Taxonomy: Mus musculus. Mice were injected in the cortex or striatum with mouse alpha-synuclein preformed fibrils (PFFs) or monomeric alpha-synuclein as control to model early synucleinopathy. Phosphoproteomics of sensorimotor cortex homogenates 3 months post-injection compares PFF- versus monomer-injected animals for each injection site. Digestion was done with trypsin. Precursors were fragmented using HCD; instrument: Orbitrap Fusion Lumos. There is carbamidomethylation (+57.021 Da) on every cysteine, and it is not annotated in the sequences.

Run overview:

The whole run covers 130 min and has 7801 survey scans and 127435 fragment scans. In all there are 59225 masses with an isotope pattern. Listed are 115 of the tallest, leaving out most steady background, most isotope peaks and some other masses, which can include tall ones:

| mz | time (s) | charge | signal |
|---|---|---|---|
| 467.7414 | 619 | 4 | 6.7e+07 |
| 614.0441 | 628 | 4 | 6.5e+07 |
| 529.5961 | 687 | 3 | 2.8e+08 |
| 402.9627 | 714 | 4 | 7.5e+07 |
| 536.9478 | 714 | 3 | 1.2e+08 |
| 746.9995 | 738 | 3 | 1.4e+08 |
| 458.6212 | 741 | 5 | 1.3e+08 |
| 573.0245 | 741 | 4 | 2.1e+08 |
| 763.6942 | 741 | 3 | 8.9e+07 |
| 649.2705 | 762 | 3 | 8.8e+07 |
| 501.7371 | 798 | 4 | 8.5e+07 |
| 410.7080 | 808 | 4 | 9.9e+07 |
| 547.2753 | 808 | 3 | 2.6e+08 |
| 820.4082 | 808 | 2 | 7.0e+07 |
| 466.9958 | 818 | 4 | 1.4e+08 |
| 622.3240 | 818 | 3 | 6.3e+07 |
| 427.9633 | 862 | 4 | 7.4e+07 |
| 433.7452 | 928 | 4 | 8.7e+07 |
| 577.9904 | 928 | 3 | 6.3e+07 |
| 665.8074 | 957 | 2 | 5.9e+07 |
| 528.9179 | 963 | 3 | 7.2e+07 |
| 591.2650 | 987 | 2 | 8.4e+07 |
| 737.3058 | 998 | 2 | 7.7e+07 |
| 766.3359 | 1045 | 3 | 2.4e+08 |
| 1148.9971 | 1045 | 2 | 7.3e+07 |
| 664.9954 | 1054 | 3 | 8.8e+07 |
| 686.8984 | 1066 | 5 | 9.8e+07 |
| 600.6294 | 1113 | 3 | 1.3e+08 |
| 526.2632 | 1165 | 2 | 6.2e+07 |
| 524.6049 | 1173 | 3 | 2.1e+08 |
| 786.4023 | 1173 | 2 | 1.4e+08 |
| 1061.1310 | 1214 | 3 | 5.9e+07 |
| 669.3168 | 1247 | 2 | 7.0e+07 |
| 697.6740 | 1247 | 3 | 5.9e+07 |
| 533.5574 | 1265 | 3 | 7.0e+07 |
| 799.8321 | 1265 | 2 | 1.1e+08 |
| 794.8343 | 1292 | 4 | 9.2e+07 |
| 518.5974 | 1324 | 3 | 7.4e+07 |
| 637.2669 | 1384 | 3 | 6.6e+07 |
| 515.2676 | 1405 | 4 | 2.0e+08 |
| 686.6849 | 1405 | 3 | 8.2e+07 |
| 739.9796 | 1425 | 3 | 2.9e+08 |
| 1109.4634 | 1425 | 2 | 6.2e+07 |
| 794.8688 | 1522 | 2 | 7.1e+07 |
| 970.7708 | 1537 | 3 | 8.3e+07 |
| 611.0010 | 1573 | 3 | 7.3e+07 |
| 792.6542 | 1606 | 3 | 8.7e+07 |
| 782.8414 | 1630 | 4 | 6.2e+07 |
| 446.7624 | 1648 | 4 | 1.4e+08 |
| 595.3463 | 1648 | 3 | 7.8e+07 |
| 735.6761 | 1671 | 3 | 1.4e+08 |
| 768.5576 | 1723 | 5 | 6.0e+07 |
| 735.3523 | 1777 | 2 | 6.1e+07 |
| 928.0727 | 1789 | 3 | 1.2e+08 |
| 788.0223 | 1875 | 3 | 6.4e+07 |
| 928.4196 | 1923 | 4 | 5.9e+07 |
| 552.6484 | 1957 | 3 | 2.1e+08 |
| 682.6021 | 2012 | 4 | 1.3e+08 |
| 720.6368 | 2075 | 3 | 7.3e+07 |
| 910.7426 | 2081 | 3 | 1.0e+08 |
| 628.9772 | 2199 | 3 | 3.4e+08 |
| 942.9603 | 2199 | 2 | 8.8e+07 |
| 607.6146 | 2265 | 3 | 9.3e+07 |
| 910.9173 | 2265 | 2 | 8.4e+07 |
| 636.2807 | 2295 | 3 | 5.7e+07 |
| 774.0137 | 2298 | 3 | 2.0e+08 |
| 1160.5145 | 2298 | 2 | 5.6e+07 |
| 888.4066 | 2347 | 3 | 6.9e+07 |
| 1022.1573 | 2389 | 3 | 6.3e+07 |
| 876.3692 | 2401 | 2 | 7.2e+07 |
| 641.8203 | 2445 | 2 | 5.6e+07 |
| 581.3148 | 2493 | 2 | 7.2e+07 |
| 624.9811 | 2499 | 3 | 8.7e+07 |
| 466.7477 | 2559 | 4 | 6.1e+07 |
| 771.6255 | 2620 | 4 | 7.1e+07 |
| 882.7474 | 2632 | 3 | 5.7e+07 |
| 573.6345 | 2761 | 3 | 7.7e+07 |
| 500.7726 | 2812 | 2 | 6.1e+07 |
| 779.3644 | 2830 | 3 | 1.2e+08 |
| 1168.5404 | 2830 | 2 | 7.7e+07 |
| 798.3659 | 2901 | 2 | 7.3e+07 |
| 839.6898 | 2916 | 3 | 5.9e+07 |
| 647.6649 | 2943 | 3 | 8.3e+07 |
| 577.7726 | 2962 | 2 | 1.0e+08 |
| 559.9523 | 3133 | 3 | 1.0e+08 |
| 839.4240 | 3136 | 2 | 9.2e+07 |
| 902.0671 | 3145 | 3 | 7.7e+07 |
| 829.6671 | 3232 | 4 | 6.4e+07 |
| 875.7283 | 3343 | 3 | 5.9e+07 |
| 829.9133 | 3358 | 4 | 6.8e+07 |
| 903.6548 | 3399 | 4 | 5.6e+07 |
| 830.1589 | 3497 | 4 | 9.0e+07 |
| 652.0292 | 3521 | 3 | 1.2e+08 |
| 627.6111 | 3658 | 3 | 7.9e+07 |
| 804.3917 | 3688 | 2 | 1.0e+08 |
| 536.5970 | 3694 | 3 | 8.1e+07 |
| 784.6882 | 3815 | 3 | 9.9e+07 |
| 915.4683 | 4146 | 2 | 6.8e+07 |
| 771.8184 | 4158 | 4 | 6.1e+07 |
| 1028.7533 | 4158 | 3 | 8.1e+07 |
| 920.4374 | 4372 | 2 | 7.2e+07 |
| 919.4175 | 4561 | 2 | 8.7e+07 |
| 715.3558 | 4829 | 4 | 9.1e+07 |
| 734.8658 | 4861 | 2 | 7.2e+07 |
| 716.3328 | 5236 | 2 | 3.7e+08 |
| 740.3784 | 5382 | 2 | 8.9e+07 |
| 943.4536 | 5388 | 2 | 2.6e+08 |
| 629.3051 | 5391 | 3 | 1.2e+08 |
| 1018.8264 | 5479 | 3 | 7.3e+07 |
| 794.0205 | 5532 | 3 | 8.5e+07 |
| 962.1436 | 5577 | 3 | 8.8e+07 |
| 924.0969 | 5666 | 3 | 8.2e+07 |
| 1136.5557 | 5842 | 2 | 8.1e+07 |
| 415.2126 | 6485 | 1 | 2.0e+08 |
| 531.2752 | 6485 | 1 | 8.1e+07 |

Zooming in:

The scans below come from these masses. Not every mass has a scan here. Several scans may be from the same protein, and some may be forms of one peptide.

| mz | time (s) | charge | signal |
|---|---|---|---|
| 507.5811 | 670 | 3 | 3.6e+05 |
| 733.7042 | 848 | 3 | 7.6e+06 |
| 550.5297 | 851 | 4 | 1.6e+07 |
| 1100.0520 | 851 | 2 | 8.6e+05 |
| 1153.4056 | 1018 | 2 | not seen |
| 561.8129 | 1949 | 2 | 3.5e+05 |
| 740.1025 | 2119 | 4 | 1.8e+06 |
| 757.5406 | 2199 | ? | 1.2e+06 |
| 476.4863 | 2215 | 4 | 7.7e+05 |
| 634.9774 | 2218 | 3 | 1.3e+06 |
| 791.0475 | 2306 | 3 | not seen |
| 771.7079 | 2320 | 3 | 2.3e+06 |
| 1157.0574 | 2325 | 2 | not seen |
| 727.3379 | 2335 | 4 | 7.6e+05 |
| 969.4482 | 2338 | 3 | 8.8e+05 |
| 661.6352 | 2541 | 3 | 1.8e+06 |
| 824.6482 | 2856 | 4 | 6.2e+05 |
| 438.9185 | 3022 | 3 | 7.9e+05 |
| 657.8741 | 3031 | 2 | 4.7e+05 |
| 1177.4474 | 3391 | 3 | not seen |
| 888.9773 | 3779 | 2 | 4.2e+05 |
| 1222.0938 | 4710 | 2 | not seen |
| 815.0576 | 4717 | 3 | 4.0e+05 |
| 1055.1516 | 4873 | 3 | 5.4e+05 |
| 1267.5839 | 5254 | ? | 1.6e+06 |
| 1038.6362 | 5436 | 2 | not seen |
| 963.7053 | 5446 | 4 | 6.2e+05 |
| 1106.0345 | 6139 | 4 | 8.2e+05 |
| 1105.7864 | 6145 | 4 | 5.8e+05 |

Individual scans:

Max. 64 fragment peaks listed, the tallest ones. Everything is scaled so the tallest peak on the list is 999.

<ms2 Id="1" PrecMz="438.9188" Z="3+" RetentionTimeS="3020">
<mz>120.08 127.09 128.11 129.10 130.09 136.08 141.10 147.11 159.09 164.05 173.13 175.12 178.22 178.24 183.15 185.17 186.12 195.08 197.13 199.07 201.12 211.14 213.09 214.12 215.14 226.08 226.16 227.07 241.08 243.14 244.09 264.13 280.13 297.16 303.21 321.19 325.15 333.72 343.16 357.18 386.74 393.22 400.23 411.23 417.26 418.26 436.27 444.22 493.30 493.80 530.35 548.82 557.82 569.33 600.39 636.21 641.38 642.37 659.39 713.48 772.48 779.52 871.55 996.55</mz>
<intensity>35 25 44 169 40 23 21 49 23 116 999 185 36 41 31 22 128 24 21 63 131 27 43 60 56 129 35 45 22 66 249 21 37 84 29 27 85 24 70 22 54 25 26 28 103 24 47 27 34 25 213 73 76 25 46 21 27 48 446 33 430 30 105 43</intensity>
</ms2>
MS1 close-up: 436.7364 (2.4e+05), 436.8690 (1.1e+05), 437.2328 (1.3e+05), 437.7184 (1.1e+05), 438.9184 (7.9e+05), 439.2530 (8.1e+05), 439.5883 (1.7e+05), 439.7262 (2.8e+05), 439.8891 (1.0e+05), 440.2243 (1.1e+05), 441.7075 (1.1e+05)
Ranked matches:
1. SLENVLEINKR [almost certain]
Source protein: Disks large homolog 4 (Dlg4, Q62108)
Assignments:
- a2, 173.13
- y5, 659.39
- y6, 772.48
- int EN, 244.09
- y4, 530.35
- y1, 175.12
- b2, 201.12
- int EN-H2O, 226.08
- int NV-CO, 186.12
- y7, 871.55
- y3, 417.26
- int ENV-H2O, 325.15
- y9(2+), 557.82
- y9-H2O(2+), 548.82
- int ENV, 343.16
- int LE, 243.14
- int NV, 214.12
- int LE-CO, 215.14
- y6(2+), 386.74
- y5-NH3, 642.37
- y7(2+), 436.27
- y8(2+), 493.30
- y2, 303.21
- y5-H2O, 641.38
- b4, 444.22
- y5-H2O(2+), 321.19
- y3-NH3, 400.23

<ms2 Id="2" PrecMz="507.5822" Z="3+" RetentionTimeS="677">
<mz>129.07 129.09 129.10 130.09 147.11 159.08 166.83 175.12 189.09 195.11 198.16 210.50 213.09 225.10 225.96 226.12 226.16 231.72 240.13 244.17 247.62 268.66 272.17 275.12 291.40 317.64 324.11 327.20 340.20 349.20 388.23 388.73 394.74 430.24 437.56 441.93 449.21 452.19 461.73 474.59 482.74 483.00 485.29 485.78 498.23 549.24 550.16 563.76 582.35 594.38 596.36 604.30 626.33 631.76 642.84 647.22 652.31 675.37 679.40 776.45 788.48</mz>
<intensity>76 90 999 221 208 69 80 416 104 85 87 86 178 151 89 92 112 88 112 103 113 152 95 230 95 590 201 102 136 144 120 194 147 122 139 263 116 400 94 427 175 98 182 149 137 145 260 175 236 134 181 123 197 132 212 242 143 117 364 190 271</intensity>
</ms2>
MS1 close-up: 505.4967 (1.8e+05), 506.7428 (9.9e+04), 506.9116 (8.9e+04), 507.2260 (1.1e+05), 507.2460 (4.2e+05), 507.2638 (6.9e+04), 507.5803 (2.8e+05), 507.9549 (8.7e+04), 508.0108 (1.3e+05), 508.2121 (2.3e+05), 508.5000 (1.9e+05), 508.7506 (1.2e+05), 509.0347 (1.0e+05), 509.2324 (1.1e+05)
Ranked matches: no confident match

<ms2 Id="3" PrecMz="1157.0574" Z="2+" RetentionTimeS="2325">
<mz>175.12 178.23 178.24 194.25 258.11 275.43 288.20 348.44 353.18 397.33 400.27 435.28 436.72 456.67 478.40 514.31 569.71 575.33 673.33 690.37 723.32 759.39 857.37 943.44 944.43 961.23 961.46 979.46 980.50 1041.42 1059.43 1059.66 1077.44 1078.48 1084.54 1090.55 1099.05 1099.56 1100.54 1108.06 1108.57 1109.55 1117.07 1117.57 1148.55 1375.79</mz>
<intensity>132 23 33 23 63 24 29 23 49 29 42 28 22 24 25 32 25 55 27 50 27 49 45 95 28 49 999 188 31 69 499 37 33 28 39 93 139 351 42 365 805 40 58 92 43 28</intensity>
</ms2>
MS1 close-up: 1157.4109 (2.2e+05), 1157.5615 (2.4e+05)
Ranked matches:
1. EQLMNSSLGSGTASLRS(ph)NPKR [less likely]
2. EQLMNSSLGSGTAS(ph)LRSNPKR [less likely]
3. EQLMNSSLGS(ph)GTASLRSNPKR [less likely]
4. EQLMNS(ph)SLGSGTASLRSNPKR [less likely]
Positional isomers that this scan does not fully resolve.
Source protein: Disks large homolog 4 (Dlg4, Q62108), if the peptide is right
Assignments (top candidate):
- y9, 1108.57
- prec-H3PO4(2+), 1108.06
- y1, 175.12
- y9-H2O, 1090.55
- b2, 258.11
- b3-H2O, 353.18
- prec-NH3(2+), 1148.55
- y3, 400.27
- y4, 514.31

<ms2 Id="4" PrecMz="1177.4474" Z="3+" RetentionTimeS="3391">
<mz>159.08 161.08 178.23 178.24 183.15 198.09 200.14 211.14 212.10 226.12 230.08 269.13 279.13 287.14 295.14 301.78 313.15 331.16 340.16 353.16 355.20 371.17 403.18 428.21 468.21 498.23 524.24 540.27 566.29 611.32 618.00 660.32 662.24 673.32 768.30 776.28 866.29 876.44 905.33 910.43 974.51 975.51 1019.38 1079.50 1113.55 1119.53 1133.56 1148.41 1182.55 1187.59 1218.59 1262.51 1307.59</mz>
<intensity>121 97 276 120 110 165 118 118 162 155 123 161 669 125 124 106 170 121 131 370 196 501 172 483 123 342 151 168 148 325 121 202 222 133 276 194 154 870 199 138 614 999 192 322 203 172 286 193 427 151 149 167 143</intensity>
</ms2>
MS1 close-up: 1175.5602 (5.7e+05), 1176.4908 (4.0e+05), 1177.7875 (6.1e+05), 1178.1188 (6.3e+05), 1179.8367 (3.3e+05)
Ranked matches:
1. GASAATGIPLES(ph)DEDSNDNDNDLENENCMHTN with an M+1 precursor [less likely]
2. GASAAT(ph)GIPLESDEDSNDNDNDLENENCMHTN with an M+1 precursor [less likely]
3. GASAATGIPLESDEDS(ph)NDNDNDLENENCMHTN with an M+1 precursor [less likely]
4. GAS(ph)AATGIPLESDEDSNDNDNDLENENCMHTN with an M+1 precursor [less likely]
Positional isomers that this scan does not fully resolve.
Source protein: Ubiquitin carboxyl-terminal hydrolase 15 (Usp15, Q8R5H1), if the peptide is right
Assignments (top candidate):
- y3, 371.17
- y3-H2O, 353.16
- b7-H2O, 498.23
- b8-H2O, 611.32
- y5, 662.24
- y7, 905.33
- y6, 776.28
- y9, 1148.41
- y8, 1019.38
- b3-H2O, 198.09
- b4-H2O, 269.13
- b5-H2O, 340.16
- b4, 287.14
- int SAAT, 331.16

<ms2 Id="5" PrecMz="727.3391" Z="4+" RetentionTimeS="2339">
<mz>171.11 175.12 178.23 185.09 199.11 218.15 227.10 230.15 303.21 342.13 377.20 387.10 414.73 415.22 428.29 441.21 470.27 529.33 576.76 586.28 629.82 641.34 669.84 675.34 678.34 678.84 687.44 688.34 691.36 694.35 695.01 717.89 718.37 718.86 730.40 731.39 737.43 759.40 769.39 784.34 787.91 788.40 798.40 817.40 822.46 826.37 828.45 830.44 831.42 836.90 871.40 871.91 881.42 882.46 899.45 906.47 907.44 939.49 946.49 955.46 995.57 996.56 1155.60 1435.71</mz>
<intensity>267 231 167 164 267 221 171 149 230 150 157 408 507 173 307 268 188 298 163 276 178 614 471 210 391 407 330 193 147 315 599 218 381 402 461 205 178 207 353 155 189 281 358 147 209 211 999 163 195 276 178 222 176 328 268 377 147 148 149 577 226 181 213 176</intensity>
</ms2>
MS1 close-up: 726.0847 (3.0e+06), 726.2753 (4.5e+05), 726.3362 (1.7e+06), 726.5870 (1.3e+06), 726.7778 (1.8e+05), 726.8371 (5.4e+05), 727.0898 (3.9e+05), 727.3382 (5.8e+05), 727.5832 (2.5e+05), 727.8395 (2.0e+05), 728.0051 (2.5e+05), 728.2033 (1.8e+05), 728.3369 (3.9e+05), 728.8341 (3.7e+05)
Ranked matches:
1. TPEKLDNTPAS(ph)PPRS(ph)PTEPSDTPIAK [highly likely]
Source protein: Transforming acidic coiled-coil-containing protein 2 (Tacc2, Q9JJG0)
Assignments:
- y8, 828.45
- y18-H3PO4(2+), 955.46
- y8(2+), 414.73
- b7, 798.40
- y4, 428.29
- y5, 529.33
- y15(2+), 836.90
- b8, 899.45
- b2, 199.11
- a2, 171.11
- y2, 218.15
- y11, 1155.60
- y7, 731.39
- y15-H3PO4(2+), 787.91
- y16-H3PO4(2+), 871.40
- y9-H2O, 939.49

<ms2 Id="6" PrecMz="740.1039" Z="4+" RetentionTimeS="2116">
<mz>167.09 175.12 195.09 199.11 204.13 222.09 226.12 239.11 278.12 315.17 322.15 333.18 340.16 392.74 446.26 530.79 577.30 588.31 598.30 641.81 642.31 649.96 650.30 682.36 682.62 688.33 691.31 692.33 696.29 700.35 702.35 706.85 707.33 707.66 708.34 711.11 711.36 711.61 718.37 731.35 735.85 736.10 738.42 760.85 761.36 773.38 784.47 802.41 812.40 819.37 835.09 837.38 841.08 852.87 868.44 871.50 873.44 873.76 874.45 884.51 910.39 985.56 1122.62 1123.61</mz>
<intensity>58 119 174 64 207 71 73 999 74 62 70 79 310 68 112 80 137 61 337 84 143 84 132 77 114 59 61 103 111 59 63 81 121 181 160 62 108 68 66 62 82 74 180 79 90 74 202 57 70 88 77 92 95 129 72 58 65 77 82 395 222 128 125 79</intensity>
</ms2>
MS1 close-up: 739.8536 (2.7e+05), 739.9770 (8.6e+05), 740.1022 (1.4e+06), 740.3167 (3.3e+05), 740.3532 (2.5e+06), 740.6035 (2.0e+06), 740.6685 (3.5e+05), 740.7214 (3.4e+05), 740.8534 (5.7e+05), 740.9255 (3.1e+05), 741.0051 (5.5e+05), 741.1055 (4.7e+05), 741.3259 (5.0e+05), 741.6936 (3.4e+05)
Ranked matches:
1. THTPSPTS(ph)PKSNS(ph)PQKHTPVLELEGK [less likely]
2. THTPS(ph)PTS(ph)PKSNSPQKHTPVLELEGK [less likely]
3. THTPS(ph)PTSPKSNS(ph)PQKHTPVLELEGK [less likely]
4. THTPSPTSPKS(ph)NS(ph)PQKHTPVLELEGK [less likely]
Positional isomers that this scan does not fully resolve.
Source protein: Adenylyl cyclase-associated protein 2 (Cap2, Q9CYT6), if the peptide is right
Assignments (top candidate):
- b2, 239.11
- y8, 884.51
- b3, 340.16
- y2, 204.13
- y13(2+), 738.42
- y9, 985.56
- y10, 1122.62
- y4, 446.26
- y3, 333.18
- b3-H2O, 322.15
- y3-H2O, 315.17
- y3(2+), 167.09

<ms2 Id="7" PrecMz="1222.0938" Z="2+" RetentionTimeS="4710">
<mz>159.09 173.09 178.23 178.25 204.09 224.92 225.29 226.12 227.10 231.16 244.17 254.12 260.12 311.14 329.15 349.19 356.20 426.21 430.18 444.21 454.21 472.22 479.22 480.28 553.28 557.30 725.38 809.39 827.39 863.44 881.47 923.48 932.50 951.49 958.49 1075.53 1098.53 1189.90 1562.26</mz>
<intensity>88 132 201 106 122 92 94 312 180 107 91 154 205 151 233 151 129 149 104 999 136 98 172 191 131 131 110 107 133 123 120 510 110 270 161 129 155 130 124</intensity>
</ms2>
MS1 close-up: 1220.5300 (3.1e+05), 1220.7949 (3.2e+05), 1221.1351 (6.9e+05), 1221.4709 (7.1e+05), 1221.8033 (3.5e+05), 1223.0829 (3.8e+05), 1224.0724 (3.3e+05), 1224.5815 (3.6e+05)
Ranked matches:
1. EVGWVQQVPNTTT(ph)PPATLPSSGP [about even]
2. EVGWVQQVPNT(ph)TTPPATLPSSGP [less likely]
3. EVGWVQQVPNTT(ph)TPPATLPSSGP [less likely]
Positional isomers that this scan does not fully resolve.
Source protein: Cytoglobin (Cygb, Q9CX80)
Assignments (top candidate):
- y5, 444.21
- y10, 923.48
- y4-H2O, 329.15
- y3, 260.12
- int PPATL, 480.28
- b4-H2O, 454.21
- b7, 827.39
- y2, 173.09
- y6, 557.30
- b5-H2O, 553.28
- int VQQ, 356.20
- b7-H2O, 809.39
- b4, 472.22
- Imm-W, 159.09

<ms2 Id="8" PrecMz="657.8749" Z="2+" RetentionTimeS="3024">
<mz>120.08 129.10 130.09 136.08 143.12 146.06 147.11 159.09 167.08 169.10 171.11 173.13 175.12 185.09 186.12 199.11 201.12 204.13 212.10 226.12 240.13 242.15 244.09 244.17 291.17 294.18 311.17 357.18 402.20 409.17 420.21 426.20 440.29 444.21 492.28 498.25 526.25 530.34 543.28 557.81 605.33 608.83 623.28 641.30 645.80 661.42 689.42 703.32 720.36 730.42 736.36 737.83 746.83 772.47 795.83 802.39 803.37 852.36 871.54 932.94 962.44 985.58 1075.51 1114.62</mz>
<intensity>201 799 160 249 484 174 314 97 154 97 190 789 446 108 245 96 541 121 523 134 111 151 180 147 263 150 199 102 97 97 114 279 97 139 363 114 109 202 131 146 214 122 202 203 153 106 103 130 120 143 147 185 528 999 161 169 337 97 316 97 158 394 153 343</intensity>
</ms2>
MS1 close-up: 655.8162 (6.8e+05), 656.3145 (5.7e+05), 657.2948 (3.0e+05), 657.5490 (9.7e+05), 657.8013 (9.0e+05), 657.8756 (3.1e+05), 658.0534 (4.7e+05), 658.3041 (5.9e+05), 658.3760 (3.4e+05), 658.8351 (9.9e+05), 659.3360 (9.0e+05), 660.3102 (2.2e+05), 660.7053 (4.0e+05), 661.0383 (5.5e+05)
The same neutral mass as scan 1, in a different charge state and at about the same time. Shared peaks include that scan's b2, b4, y1, y4, y6, y7 and y9(2+).
Ranked matches:
1. SLENVLEINKR [almost certain]
Source protein: Disks large homolog 4 (Dlg4, Q62108)
Assignments:
- y6, 772.47
- a2, 173.13
- b2, 201.12
- y1, 175.12
- y8, 985.58
- y9, 1114.62
- y7, 871.54
- b4-H2O, 426.20
- y4, 530.34
- y9(2+), 557.81
- b4, 444.21
- b5, 543.28
- b5-NH3, 526.25
- int LEN, 357.18

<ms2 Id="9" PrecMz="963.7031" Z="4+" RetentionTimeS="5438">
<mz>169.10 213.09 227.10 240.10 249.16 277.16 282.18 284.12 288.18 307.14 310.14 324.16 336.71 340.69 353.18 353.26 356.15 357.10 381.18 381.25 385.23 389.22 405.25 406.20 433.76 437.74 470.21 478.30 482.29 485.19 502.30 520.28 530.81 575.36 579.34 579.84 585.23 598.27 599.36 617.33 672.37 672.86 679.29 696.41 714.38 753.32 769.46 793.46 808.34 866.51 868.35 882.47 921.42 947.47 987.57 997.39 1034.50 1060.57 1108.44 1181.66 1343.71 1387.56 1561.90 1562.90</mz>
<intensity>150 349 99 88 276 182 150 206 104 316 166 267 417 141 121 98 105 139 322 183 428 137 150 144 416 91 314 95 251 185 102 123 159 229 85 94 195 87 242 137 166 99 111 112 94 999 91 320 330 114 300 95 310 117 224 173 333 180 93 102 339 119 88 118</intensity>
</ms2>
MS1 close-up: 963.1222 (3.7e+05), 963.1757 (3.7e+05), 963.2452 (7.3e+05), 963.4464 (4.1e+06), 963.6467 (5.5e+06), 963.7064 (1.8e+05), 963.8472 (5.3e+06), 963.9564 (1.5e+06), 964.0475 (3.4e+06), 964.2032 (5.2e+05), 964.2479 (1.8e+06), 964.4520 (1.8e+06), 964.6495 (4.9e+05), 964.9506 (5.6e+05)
Ranked matches:
1. YLELPPRPS(ph)PESSESDWETLDPSVLEDASLKER [less likely]
2. YLELPPRPSPES(ph)SESDWETLDPSVLEDASLKER [less likely]
3. YLELPPRPSPESSESDWET(ph)LDPSVLEDASLKER [less likely]
4. YLELPPRPSPESS(ph)ESDWETLDPSVLEDASLKER [less likely]
Positional isomers that this scan does not fully resolve.
Source protein: Late secretory pathway protein AVL9 homolog (Avl9, Q80U56), if the peptide is right
Assignments (top candidate):
- y12, 1343.71
- a2, 249.16
- b2, 277.16
- y9, 1060.57
- y12(2+), 672.37
- b3, 406.20
- y8, 947.47

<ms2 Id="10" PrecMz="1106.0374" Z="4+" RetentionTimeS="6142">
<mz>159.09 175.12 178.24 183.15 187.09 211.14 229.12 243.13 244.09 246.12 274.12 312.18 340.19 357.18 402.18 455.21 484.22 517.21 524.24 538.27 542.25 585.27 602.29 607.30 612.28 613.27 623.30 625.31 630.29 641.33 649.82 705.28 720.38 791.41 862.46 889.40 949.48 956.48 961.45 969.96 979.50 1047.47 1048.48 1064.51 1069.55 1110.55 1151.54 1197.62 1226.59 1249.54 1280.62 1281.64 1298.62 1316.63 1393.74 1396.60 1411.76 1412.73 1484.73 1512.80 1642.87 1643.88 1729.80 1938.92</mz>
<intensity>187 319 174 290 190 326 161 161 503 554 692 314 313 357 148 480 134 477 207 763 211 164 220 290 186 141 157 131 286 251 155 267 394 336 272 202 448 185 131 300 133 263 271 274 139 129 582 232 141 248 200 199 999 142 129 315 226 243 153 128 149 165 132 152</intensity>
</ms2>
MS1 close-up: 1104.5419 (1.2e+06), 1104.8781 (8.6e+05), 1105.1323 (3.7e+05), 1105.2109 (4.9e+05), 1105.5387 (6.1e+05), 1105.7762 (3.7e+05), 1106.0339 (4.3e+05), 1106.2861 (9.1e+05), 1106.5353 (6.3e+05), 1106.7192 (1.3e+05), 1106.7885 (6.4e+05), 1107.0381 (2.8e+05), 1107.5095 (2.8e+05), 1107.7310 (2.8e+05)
Ranked matches:
1. SWQDLIETPLTSSGLHYLQTLPLEDSVFSDSAAIS(ph)PEHR with an M+1 precursor [almost certain]
Source protein: Connector enhancer of kinase suppressor of ras 2 (Cnksr2, Q80YA9)
Assignments:
- y12-H3PO4, 1298.62
- y4, 538.27
- b2, 274.12
- y11-H3PO4, 1151.54
- a2, 246.12
- int QD, 244.09
- int PLED, 455.21
- b4, 517.21
- y9-H3PO4, 949.48
- y6-H3PO4, 720.38
- int QDL, 357.18
- y7-H3PO4, 791.41
- int PL, 211.14
- y1, 175.12
- y12, 1396.60
- y2, 312.18
- int PLE, 340.19
- y18-H3PO4(2+), 969.96
- y5-H3PO4, 607.30
- int PL-CO, 183.15
- b5, 630.29
- y10-H3PO4, 1064.51
- y8-H3PO4, 862.46
- y9 isotope, 1048.48
- y5, 705.28
- y9, 1047.47
- y11, 1249.54
- y22-H3PO4(2+), 1197.62
- a5, 602.29
- int PLEDS, 542.25
- y9(2+), 524.24
- y7, 889.40
- Imm-W, 159.09
- b5-H2O, 612.28
- b17-NH3(2+), 956.48
- int IE, 243.13
- int DL, 229.12
- y12-H3PO4(2+), 649.82
- y14-H3PO4, 1484.73
- y18-H3PO4, 1938.92
- b3, 402.18
- y33(3+), 1226.59
- b5-NH3, 613.27
- b27(2+), 1512.80

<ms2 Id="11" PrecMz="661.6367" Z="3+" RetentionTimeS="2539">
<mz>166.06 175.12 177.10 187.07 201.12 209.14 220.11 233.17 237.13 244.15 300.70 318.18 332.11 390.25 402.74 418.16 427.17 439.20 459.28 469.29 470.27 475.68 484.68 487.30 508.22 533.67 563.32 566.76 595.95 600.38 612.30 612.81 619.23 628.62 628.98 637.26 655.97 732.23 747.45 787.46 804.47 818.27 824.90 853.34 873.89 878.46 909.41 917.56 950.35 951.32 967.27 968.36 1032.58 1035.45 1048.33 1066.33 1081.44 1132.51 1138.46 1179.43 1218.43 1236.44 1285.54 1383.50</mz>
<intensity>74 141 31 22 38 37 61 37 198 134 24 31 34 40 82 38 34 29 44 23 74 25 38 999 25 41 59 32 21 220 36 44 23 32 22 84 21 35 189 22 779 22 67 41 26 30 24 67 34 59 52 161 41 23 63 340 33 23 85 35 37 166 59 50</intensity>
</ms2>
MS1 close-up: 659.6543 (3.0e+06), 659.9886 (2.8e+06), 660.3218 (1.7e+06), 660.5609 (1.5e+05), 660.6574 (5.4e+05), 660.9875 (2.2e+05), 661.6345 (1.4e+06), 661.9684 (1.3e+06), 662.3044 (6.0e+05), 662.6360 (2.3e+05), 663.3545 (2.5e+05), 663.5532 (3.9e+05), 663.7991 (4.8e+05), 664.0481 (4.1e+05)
Ranked matches:
1. VHSDS(ph)ETDDIGFIPSKR [highly likely]
2. VHS(ph)DSETDDIGFIPSKR [less likely]
Positional isomers that this scan does not fully resolve.
Source protein: Disks large homolog 4 (Dlg4, Q62108)
Assignments (top candidate):
- y4, 487.30
- y7, 804.47
- b9, 1066.33
- y5, 600.38
- b2, 237.13
- y6, 747.45
- b11, 1236.44
- b9-H3PO4, 968.36
- y1, 175.12
- y4(2+), 244.15
- b11-H3PO4, 1138.46
- b6-H3PO4, 637.26
- y7(2+), 402.74
- y4-NH3, 470.27
- y15-H3PO4(2+), 824.90
- y8, 917.56
- b9-H2O, 1048.33
- b8, 951.32
- b12-H3PO4, 1285.54
- b12, 1383.50
- y8(2+), 459.28
- b9(2+), 533.67
- b8-H3PO4, 853.34
- y9, 1032.58
- y3, 390.25
- b9-H3PO4(2+), 484.68
- b11-H2O, 1218.43
- a2, 209.14
- b10, 1179.43
- int TDD, 332.11
- b8-H3PO4(2+), 427.17
- b10-H3PO4, 1081.44
- int IGF, 318.18
- b4, 439.20
- b5-H3PO4, 508.22
- y5(2+), 300.70
- y4-H2O, 469.29
- b7-H2O, 818.27
- prec-H3PO4(3+), 628.98

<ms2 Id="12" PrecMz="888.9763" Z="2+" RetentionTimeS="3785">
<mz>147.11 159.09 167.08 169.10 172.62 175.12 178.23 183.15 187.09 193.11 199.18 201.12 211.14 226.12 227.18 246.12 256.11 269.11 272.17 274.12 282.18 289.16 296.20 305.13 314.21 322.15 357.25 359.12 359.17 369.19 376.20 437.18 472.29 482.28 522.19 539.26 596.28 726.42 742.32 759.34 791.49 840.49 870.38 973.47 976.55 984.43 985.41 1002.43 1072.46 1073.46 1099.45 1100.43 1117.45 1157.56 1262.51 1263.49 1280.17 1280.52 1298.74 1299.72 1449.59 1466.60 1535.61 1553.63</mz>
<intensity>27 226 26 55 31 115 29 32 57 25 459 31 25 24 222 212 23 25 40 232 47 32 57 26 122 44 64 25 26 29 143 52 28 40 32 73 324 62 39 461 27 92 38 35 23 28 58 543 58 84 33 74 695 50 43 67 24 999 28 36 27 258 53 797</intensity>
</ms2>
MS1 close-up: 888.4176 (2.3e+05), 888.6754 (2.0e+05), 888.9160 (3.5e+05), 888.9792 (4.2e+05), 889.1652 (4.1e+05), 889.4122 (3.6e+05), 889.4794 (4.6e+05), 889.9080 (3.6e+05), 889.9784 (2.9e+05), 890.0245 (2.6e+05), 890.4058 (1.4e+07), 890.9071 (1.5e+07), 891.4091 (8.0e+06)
Ranked matches:
1. APLVGS(ph)PVHLGPSQPLK [highly likely]
Source protein: Nestin (Nes, Q6P5H2)
Assignments:
- y3, 357.25
- y7, 726.42
- b2, 169.10
- b3, 282.18
- y1, 147.11
- y9, 976.55

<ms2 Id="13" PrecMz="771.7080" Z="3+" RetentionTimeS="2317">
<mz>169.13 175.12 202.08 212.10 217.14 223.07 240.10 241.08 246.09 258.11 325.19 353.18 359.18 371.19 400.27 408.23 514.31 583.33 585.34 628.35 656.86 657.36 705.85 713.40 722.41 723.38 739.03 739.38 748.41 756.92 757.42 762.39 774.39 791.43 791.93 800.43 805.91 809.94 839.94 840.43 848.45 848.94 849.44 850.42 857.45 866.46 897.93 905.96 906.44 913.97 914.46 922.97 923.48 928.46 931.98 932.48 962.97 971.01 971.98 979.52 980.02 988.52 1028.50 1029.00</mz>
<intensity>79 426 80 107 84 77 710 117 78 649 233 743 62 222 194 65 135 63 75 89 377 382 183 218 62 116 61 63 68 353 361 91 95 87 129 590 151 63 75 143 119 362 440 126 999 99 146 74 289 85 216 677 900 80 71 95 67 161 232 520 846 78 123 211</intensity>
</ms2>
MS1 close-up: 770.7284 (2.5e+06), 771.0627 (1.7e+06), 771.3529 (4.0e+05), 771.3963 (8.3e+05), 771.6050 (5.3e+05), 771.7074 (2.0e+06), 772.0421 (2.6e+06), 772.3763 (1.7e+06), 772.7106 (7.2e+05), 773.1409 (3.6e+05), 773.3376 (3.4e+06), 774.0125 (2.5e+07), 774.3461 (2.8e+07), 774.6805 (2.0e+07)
Ranked matches:
1. EQLMNSSLGSGTASLRS(ph)NPKR [more likely than not]
2. EQLMNSSLGS(ph)GTASLRSNPKR [less likely]
3. EQLMNSSLGSGTAS(ph)LRSNPKR [less likely]
4. EQLMNSSLGSGT(ph)ASLRSNPKR [less likely]
Positional isomers that this scan does not fully resolve.
Source protein: Disks large homolog 4 (Dlg4, Q62108)
Assignments (top candidate):
- y17-H3PO4(2+), 857.45
- y18-H3PO4(2+) isotope, 923.48
- y19-H3PO4(2+) isotope, 980.02
- b3-H2O, 353.18
- b2-H2O, 240.10
- y18-H3PO4(2+), 922.97
- b2, 258.11
- y16-H3PO4(2+), 800.43
- y19-H3PO4(2+), 979.52
- y1, 175.12
- y13-H3PO4(2+) isotope, 657.36
- y13-H3PO4(2+), 656.86
- y15-H3PO4(2+) isotope, 757.42
- y15-H3PO4(2+), 756.92
- y17(2+), 906.44
- y18(2+), 971.98
- b3, 371.19
- y14-H3PO4(2+), 713.40
- y19(2+) isotope, 1029.00
- y3, 400.27
- y13(2+), 705.85
- y15(2+), 805.91
- y17-NH3(2+), 897.93
- y16-H2O(2+), 840.43
- y4, 514.31
- y19(2+), 1028.50
- b2-NH3, 241.08
- int NP, 212.10
- y7-H2O, 932.48
- y14(2+), 762.39
- y12-H3PO4(2+), 628.35
- int NS, 202.08
- int MN, 246.09
- y18-H2O(2+), 962.97
- y5-H3PO4, 583.33
- int LMN, 359.18

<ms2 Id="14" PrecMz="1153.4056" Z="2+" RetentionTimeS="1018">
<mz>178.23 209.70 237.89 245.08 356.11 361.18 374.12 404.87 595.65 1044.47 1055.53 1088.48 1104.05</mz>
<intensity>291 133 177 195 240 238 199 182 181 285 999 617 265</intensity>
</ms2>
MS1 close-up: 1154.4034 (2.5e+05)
Ranked matches:
1. EDEEEDEDEPTETETS(ph)GER [less likely]
2. EDEEEDEDEPT(ph)ETETSGER [less likely]
3. EDEEEDEDEPTET(ph)ETSGER [less likely]
4. EDEEEDEDEPTETET(ph)SGER [less likely]
Positional isomers that this scan does not fully resolve.
Source protein: Proline-rich AKT1 substrate 1 (Akt1s1, Q9D1F4), if the peptide is right
Assignments (top candidate):
- y10-H3PO4, 1088.48
- b3-H2O, 356.11
- y3, 361.18
- b3, 374.12
- b2, 245.08

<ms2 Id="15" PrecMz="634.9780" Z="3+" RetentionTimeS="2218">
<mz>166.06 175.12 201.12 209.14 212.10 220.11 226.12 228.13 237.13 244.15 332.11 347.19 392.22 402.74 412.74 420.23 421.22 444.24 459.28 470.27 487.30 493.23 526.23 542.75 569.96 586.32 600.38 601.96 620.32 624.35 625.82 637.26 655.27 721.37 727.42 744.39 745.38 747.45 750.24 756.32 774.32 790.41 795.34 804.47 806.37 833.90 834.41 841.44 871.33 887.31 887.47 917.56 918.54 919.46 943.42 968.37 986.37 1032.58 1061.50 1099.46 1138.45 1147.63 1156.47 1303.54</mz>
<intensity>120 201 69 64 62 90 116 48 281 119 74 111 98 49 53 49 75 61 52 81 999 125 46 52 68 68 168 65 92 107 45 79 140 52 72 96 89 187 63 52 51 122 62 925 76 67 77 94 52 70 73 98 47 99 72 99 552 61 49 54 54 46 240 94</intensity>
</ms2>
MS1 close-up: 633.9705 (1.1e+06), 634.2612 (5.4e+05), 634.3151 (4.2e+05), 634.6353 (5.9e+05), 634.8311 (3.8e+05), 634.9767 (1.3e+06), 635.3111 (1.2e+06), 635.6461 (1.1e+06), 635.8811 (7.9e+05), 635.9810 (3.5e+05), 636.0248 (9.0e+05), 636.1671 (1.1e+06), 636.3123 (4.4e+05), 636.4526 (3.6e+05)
Against scan 11, the neutral mass is about 79.98 Da lighter. The peaks in common include that scan's y4(2+), y5, y6, y7, y7(2+), y8, y8(2+) and y9. Moved by the same mass: scan 11's b8 to 871.33, b9 to 986.37, b10 to 1099.46, b11 to 1156.47, b12 to 1303.54.
Ranked matches:
1. VHSDSETDDIGFIPSKR [almost certain]
Source protein: Disks large homolog 4 (Dlg4, Q62108)
Assignments:
- y4, 487.30
- y7, 804.47
- b9, 986.37
- b2, 237.13
- b11, 1156.47
- y1, 175.12
- y6, 747.45
- y5, 600.38
- b6, 655.27
- y4(2+), 244.15
- b9-H2O, 968.37
- y8, 917.56
- b12, 1303.54
- y4-NH3, 470.27
- b6-H2O, 637.26
- y15(2+) isotope, 834.41
- int DSE, 332.11
- y15(2+), 833.90
- a2, 209.14
- y9, 1032.58
- b10, 1099.46
- b11-H2O, 1138.45
- b7, 756.32
- y8(2+), 459.28
- b8, 871.33
- y7(2+), 402.74
- b5, 526.23
- y10, 1147.63

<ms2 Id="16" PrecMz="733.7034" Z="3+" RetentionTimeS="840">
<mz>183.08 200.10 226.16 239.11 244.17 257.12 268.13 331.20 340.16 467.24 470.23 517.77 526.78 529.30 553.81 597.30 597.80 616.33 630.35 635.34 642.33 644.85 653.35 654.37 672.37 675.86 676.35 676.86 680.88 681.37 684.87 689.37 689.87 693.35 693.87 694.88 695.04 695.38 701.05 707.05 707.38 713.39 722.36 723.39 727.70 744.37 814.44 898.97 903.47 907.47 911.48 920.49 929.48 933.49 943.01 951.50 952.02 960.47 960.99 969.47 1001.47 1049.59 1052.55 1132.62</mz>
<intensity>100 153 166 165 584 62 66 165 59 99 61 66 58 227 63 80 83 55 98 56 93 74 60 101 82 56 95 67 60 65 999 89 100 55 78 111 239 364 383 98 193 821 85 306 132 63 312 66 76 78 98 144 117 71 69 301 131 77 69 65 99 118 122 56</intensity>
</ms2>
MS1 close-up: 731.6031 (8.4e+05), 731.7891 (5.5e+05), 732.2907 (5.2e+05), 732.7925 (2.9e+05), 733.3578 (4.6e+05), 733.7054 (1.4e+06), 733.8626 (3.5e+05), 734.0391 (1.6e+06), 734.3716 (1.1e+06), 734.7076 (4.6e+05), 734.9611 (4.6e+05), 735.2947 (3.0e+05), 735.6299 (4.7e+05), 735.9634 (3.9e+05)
Ranked matches:
1. AQGQIRS(ph)PTKTHTPSPTSPK [almost certain]
Source protein: Adenylyl cyclase-associated protein 2 (Cap2, Q9CYT6)
Assignments:
- y7, 713.39
- y2, 244.17
- prec-H3PO4(3+), 701.05
- y7-H2O, 695.38
- y8, 814.44
- b7-H3PO4, 723.39
- y9, 951.50
- y5, 529.30
- y2-H2O, 226.16
- y3, 331.20
- b3-H2O, 239.11
- b2, 200.10
- prec-H2O(3+), 727.70
- y10, 1052.55
- b10-H3PO4, 1049.59
- b18-H3PO4(2+), 929.48
- b13-H3PO4(2+), 694.88
- b6, 654.37
- y13(2+), 689.87
- b2-NH3, 183.08
- b9-H2O, 1001.47
- y9-H2O(2+), 467.24
- y9-H2O, 933.49
- y16-H2O(2+), 898.97
- y10-H2O(2+), 517.77
- b18-H2O(2+), 969.47
- b3, 257.12
- int PSPTS, 470.23
- y13-H2O(2+), 680.88
- int THT, 340.16
- y10(2+), 526.78
- y6, 616.33
- b12(2+), 693.35

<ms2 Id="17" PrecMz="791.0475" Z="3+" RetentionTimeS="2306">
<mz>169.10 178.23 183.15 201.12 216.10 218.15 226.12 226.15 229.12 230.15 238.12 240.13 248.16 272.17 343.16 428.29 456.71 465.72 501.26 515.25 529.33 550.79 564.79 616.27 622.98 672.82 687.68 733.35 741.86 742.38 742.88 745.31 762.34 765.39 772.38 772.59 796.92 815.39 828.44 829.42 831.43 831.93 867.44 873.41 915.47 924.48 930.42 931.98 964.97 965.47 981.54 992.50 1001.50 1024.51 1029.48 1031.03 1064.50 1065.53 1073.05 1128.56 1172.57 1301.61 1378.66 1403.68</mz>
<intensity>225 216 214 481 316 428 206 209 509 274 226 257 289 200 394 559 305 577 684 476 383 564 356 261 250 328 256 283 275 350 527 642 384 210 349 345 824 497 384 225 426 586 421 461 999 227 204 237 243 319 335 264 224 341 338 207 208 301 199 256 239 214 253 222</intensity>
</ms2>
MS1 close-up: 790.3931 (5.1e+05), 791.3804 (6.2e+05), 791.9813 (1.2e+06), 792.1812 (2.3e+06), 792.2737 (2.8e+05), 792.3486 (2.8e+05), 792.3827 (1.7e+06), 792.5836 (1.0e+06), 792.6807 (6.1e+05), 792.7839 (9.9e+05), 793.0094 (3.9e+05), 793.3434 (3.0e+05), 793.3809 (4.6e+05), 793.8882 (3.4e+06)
Compared with scan 5, the neutral mass is about 535.21 Da lighter. The peaks in common include that scan's y2, y4, y5 and y8.
Ranked matches:
1. LDNTPAS(ph)PPRSPTEPSDTPIAK [highly likely]
Source protein: Transforming acidic coiled-coil-containing protein 2 (Tacc2, Q9JJG0)
Assignments:
- y18-H3PO4(2+), 915.47
- y15(2+), 796.92
- y16-H3PO4(2+) isotope, 831.93
- y4, 428.29
- b2, 229.12
- b16-H3PO4(2+), 815.39
- a2, 201.12
- y2, 218.15
- y16-H3PO4(2+), 831.43
- b3, 343.16
- y8, 828.44
- y5, 529.33

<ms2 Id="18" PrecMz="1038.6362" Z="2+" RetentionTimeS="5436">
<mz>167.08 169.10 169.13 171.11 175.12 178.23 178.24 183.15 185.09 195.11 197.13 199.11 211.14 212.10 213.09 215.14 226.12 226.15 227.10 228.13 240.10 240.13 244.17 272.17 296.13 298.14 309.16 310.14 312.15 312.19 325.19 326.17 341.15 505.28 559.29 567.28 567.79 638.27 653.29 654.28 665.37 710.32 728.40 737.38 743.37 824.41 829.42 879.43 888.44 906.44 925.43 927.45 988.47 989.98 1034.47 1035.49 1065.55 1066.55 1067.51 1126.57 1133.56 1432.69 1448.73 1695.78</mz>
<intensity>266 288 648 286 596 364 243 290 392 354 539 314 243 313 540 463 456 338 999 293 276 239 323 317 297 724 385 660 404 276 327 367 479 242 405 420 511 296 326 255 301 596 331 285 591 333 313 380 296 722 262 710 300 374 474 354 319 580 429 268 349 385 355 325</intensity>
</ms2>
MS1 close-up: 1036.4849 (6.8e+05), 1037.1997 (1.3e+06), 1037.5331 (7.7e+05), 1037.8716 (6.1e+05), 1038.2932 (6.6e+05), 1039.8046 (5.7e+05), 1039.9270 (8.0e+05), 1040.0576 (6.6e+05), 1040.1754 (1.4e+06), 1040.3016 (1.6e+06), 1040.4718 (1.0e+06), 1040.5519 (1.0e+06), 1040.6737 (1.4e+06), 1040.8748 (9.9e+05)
Ranked matches: no peptide assigned

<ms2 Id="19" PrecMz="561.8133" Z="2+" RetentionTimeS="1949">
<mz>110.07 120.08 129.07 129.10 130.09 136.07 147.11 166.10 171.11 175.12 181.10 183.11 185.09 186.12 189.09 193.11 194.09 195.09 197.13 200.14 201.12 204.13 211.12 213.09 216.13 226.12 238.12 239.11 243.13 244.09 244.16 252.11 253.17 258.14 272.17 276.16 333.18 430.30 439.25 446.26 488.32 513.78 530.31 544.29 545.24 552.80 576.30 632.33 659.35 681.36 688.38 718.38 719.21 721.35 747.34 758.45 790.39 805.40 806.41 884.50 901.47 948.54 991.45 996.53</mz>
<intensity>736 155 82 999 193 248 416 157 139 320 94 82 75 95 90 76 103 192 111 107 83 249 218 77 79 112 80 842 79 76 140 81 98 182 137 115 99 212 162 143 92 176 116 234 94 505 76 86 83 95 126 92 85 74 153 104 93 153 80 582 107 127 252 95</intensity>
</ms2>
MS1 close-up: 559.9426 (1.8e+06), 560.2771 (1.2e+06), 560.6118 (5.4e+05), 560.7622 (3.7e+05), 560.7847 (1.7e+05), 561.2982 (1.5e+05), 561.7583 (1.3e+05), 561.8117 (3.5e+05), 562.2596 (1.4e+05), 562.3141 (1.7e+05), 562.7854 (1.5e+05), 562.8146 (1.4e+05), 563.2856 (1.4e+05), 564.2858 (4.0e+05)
Ranked matches:
1. HTPVLELEGK [almost certain]
Source protein: Adenylyl cyclase-associated protein 2 (Cap2, Q9CYT6)
Assignments:
- y1-H2O, 129.10
- b2, 239.11
- Imm-H, 110.07
- y8, 884.50
- prec-H2O(2+), 552.80
- y1, 147.11
- y2, 204.13
- a2, 211.12
- y1-NH3, 130.09
- int PVLE, 439.25
- y4, 446.26
- y6, 688.38
- b5-H2O, 530.31
- b8-H2O, 901.47
- y3, 333.18
- y2-H2O, 186.12
- b6-H2O, 659.35

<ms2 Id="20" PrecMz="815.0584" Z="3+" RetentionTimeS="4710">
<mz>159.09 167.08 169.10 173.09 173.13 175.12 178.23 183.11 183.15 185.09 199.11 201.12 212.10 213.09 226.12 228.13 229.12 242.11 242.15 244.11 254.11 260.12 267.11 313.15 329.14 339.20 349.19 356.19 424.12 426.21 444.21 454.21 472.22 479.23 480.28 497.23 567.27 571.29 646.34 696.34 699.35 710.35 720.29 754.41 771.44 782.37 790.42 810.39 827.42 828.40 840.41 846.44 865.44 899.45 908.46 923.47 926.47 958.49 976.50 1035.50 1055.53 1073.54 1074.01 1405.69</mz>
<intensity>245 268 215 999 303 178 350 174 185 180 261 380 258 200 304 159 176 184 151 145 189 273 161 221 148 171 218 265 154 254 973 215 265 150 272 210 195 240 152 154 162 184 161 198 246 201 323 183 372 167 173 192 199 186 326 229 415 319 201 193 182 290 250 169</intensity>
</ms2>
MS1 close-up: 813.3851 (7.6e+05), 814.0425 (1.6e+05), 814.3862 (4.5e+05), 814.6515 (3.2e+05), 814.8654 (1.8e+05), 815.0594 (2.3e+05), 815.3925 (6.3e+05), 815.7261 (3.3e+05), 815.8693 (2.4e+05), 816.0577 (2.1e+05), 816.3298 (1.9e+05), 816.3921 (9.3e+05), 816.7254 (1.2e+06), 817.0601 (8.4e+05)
Ranked matches:
1. EVGWVQQVPNTTT(ph)PPATLPSSGP [about even]
2. EVGWVQQVPNT(ph)TTPPATLPSSGP [less likely]
3. EVGWVQQVPNTT(ph)TPPATLPSSGP [less likely]
4. EVGWVQQVPNTTTPPAT(ph)LPSSGP [less likely]
Positional isomers that this scan does not fully resolve.
Source protein: Cytoglobin (Cygb, Q9CX80)
Assignments (top candidate):
- y2, 173.09
- y5, 444.21
- b8, 926.47
- a2, 201.12
- b7, 827.42
- b8-H2O, 908.46
- y3, 260.12
- int PPATL, 480.28
- b4, 472.22
- int VQQ, 356.19
- Imm-W, 159.09
- b5, 571.29
- y10, 923.47
- int PNT, 313.15
- b4-H2O, 454.21
- y3-H2O, 242.11
- b7-NH3, 810.39
- b2, 229.12
- b6, 699.35
- y4-H2O, 329.14

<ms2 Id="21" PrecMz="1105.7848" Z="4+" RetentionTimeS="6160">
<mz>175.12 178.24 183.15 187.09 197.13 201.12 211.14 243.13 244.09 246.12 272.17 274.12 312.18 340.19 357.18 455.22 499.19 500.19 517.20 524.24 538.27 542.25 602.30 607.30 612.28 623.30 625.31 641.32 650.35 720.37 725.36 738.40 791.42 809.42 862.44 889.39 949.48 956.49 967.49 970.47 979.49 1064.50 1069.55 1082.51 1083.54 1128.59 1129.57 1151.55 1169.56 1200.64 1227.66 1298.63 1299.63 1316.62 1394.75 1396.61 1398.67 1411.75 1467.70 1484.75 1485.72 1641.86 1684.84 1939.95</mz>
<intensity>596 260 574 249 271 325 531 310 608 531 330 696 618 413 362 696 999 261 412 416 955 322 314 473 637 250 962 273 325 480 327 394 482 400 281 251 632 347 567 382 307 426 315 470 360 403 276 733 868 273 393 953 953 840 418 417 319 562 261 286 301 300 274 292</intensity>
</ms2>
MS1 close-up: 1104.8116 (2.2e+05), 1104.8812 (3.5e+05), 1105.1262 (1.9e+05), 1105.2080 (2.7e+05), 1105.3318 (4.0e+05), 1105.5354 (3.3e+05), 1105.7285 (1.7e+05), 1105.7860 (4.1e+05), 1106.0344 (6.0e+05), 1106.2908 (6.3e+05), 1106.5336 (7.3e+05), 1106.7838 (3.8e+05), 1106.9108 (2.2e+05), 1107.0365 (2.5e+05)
Ranked matches:
1. SWQDLIETPLTSSGLHYLQTLPLEDSVFSDSAAIS(ph)PEHR [more likely than not]
2. SWQDLIET(ph)PLTSSGLHYLQTLPLEDSVFSDSAAISPEHR [less likely]
Positional isomers that this scan does not fully resolve.
Source protein: Connector enhancer of kinase suppressor of ras 2 (Cnksr2, Q80YA9), if the peptide is right
Assignments (top candidate):
- b4-H2O, 499.19
- y4, 538.27
- y11-H3PO4, 1151.55
- b2, 274.12
- int PLED, 455.22
- b5-H2O, 612.28
- y9-H3PO4, 949.48
- y2, 312.18
- y1, 175.12
- a2, 246.12
- y7-H3PO4, 791.42
- y6-H3PO4, 720.37
- y5-H3PO4, 607.30
- y10-H3PO4, 1064.50
- y9(2+), 524.24
- int PLE, 340.19
- b4, 517.20
- int QDL, 357.18
- b6-H2O, 725.36
- int PLEDS, 542.25
- y8-H3PO4, 862.44
- y7, 889.39

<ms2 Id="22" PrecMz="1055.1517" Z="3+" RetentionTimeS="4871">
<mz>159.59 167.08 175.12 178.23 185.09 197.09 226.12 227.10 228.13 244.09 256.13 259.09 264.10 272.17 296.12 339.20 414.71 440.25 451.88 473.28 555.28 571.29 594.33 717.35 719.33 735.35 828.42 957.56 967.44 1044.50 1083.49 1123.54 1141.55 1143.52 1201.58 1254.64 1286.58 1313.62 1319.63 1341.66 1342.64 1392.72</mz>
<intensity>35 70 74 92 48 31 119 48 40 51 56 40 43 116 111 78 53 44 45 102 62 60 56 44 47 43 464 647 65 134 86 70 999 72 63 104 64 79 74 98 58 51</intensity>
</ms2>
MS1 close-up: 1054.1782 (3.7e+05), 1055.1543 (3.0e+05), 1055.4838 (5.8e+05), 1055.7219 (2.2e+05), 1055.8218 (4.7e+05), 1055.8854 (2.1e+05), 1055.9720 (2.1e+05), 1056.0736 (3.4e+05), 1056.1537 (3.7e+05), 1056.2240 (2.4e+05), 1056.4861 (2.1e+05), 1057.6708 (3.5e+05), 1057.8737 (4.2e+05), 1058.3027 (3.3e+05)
Ranked matches:
1. ATT(ph)PQLTDVSEDLDQQSLPSEPEEALNR [about even]
2. AT(ph)TPQLTDVSEDLDQQSLPSEPEEALNR [less likely]
3. ATTPQLTDVS(ph)EDLDQQSLPSEPEEALNR [less likely]
4. ATTPQLT(ph)DVSEDLDQQSLPSEPEEALNR [less likely]
Positional isomers that this scan does not fully resolve.
Source protein: Reticulophagy regulator 2 (Retreg2, Q6NS82)
Assignments (top candidate):
- y10, 1141.55
- y7, 828.42
- y9, 1044.50
- int PQ, 226.12
- y11, 1254.64
- y4, 473.28
- y12, 1341.66
- int PQL, 339.20
- y1, 175.12
- y10-H2O, 1123.54
- int PS-H2O, 167.08
- int PQLTD, 555.28
- y10(2+), 571.29
- b6-H3PO4, 594.33
- b3-H3PO4, 256.13
- y7(2+), 414.71
- int DQ, 244.09
- int EP, 227.10
- int PS, 185.09
- int PQLT, 440.25
- int LN, 228.13

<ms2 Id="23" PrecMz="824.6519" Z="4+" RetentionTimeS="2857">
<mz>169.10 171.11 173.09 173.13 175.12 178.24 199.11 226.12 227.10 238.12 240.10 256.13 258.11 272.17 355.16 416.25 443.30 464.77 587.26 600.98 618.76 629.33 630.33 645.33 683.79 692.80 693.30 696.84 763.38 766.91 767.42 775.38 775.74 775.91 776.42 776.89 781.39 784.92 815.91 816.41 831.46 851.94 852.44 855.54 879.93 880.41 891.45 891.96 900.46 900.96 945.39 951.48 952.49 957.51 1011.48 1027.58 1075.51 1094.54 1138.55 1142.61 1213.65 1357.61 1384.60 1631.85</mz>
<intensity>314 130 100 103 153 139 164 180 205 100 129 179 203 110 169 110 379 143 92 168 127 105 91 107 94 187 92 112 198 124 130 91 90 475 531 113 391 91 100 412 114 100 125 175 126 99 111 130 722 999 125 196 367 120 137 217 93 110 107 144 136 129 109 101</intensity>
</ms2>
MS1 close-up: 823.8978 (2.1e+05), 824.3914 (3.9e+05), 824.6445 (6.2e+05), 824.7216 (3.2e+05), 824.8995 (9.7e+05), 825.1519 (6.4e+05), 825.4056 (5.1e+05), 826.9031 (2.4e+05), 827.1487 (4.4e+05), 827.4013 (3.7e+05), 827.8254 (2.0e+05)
Ranked matches:
1. TPSS(ph)PSKSPASFEIPASTTEADGDGLNKPAKK [about even]
2. TPSSPSKS(ph)PASFEIPASTTEADGDGLNKPAKK [less likely]
3. TPS(ph)SPSKSPASFEIPASTTEADGDGLNKPAKK [less likely]
Positional isomers that this scan does not fully resolve.
Source protein: Transforming acidic coiled-coil-containing protein 2 (Tacc2, Q9JJG0), if the peptide is right
Assignments (top candidate):
- y18(2+) isotope, 900.96
- y18(2+), 900.46
- y16(2+), 816.41
- y4, 443.30
- y10, 1027.58
- int SPA, 256.13
- y8, 855.54
- b4-H3PO4, 355.16
- b2, 199.11
- y11, 1142.61
- y12, 1213.65
- y18-NH3(2+), 891.96
- a2, 171.11
- b12-H2O(2+), 618.76
- y17(2+) isotope, 852.44
- y18-H2O(2+), 891.45
- y16, 1631.85
- y17(2+), 851.94
- int SPA-H2O, 238.12
- b13-NH3(2+), 683.79
- int PASTTE, 587.26

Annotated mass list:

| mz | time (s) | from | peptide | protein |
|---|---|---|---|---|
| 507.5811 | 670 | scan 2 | unassigned | - |
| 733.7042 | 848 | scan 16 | AQGQIRS(ph)PTKTHTPSPTSPK | Cap2 |
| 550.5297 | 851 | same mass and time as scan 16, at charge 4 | AQGQIRS(ph)PTKTHTPSPTSPK | Cap2 |
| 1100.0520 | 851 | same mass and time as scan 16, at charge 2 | AQGQIRS(ph)PTKTHTPSPTSPK | Cap2 |
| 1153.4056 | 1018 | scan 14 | EDEEEDEDEPTETETS(ph)GER (only a guess) | Akt1s1, if the peptide is right |
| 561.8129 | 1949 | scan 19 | HTPVLELEGK | Cap2 |
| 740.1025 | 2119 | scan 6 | THTPSPTS(ph)PKSNS(ph)PQKHTPVLELEGK (only a guess) | Cap2, if the peptide is right |
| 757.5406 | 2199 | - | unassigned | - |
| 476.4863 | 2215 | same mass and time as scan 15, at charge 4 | VHSDSETDDIGFIPSKR | Dlg4 |
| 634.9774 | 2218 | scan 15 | VHSDSETDDIGFIPSKR | Dlg4 |
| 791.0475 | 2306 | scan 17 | LDNTPAS(ph)PPRSPTEPSDTPIAK | Tacc2 |
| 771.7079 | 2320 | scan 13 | EQLMNSSLGSGTASLRS(ph)NPKR (site uncertain) | Dlg4 |
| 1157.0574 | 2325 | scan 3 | EQLMNSSLGSGTASLRS(ph)NPKR (only a guess) | Dlg4, if the peptide is right |
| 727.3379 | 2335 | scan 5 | TPEKLDNTPAS(ph)PPRS(ph)PTEPSDTPIAK | Tacc2 |
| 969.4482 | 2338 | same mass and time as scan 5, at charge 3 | TPEKLDNTPAS(ph)PPRS(ph)PTEPSDTPIAK | Tacc2 |
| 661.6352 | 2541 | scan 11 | VHSDS(ph)ETDDIGFIPSKR (site uncertain) | Dlg4 |
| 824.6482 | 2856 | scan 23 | TPSS(ph)PSKSPASFEIPASTTEADGDGLNKPAKK (only a guess) | Tacc2, if the peptide is right |
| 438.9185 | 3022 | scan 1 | SLENVLEINKR | Dlg4 |
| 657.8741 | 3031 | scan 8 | SLENVLEINKR | Dlg4 |
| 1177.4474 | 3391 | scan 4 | GASAATGIPLES(ph)DEDSNDNDNDLENENCMHTN with an M+1 precursor (only a guess) | Usp15, if the peptide is right |
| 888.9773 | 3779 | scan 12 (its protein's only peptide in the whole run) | APLVGS(ph)PVHLGPSQPLK | Nes (rests on one peptide) |
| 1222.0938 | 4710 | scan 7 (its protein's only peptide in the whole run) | EVGWVQQVPNTTT(ph)PPATLPSSGP (site uncertain) | Cygb (rests on one peptide) |
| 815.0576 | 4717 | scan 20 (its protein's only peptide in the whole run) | EVGWVQQVPNTTT(ph)PPATLPSSGP (site uncertain) | Cygb (rests on one peptide) |
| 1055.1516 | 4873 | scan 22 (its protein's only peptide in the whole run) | ATT(ph)PQLTDVSEDLDQQSLPSEPEEALNR (site uncertain) | Retreg2 (rests on one peptide) |
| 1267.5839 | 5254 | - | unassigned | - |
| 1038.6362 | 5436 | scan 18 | unassigned | - |
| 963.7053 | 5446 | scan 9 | YLELPPRPS(ph)PESSESDWETLDPSVLEDASLKER (only a guess) | Avl9, if the peptide is right |
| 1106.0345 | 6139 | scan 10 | SWQDLIETPLTSSGLHYLQTLPLEDSVFSDSAAIS(ph)PEHR with an M+1 precursor | Cnksr2 |
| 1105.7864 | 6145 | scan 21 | SWQDLIETPLTSSGLHYLQTLPLEDSVFSDSAAIS(ph)PEHR (uncertain) | Cnksr2, if the peptide is right |

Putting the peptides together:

- Scans 1, 8, 11, 13 and 15: 3 peptides of Disks large homolog 4 (Dlg4, Q62108). These scans cover residues 409-429, 476-492 and 654-664 of its 724 residues. Scan 3 may belong here too.
- Scans 5 and 17: 2 peptides of Transforming acidic coiled-coil-containing protein 2 (Tacc2, Q9JJG0). These scans cover residues 500-525 of its 1149 residues. Scan 23 may belong here too.
- Scans 16 and 19: 2 peptides of Adenylyl cyclase-associated protein 2 (Cap2, Q9CYT6). These scans cover residues 294-313 and 320-329 of its 476 residues. Scan 6 may belong here too.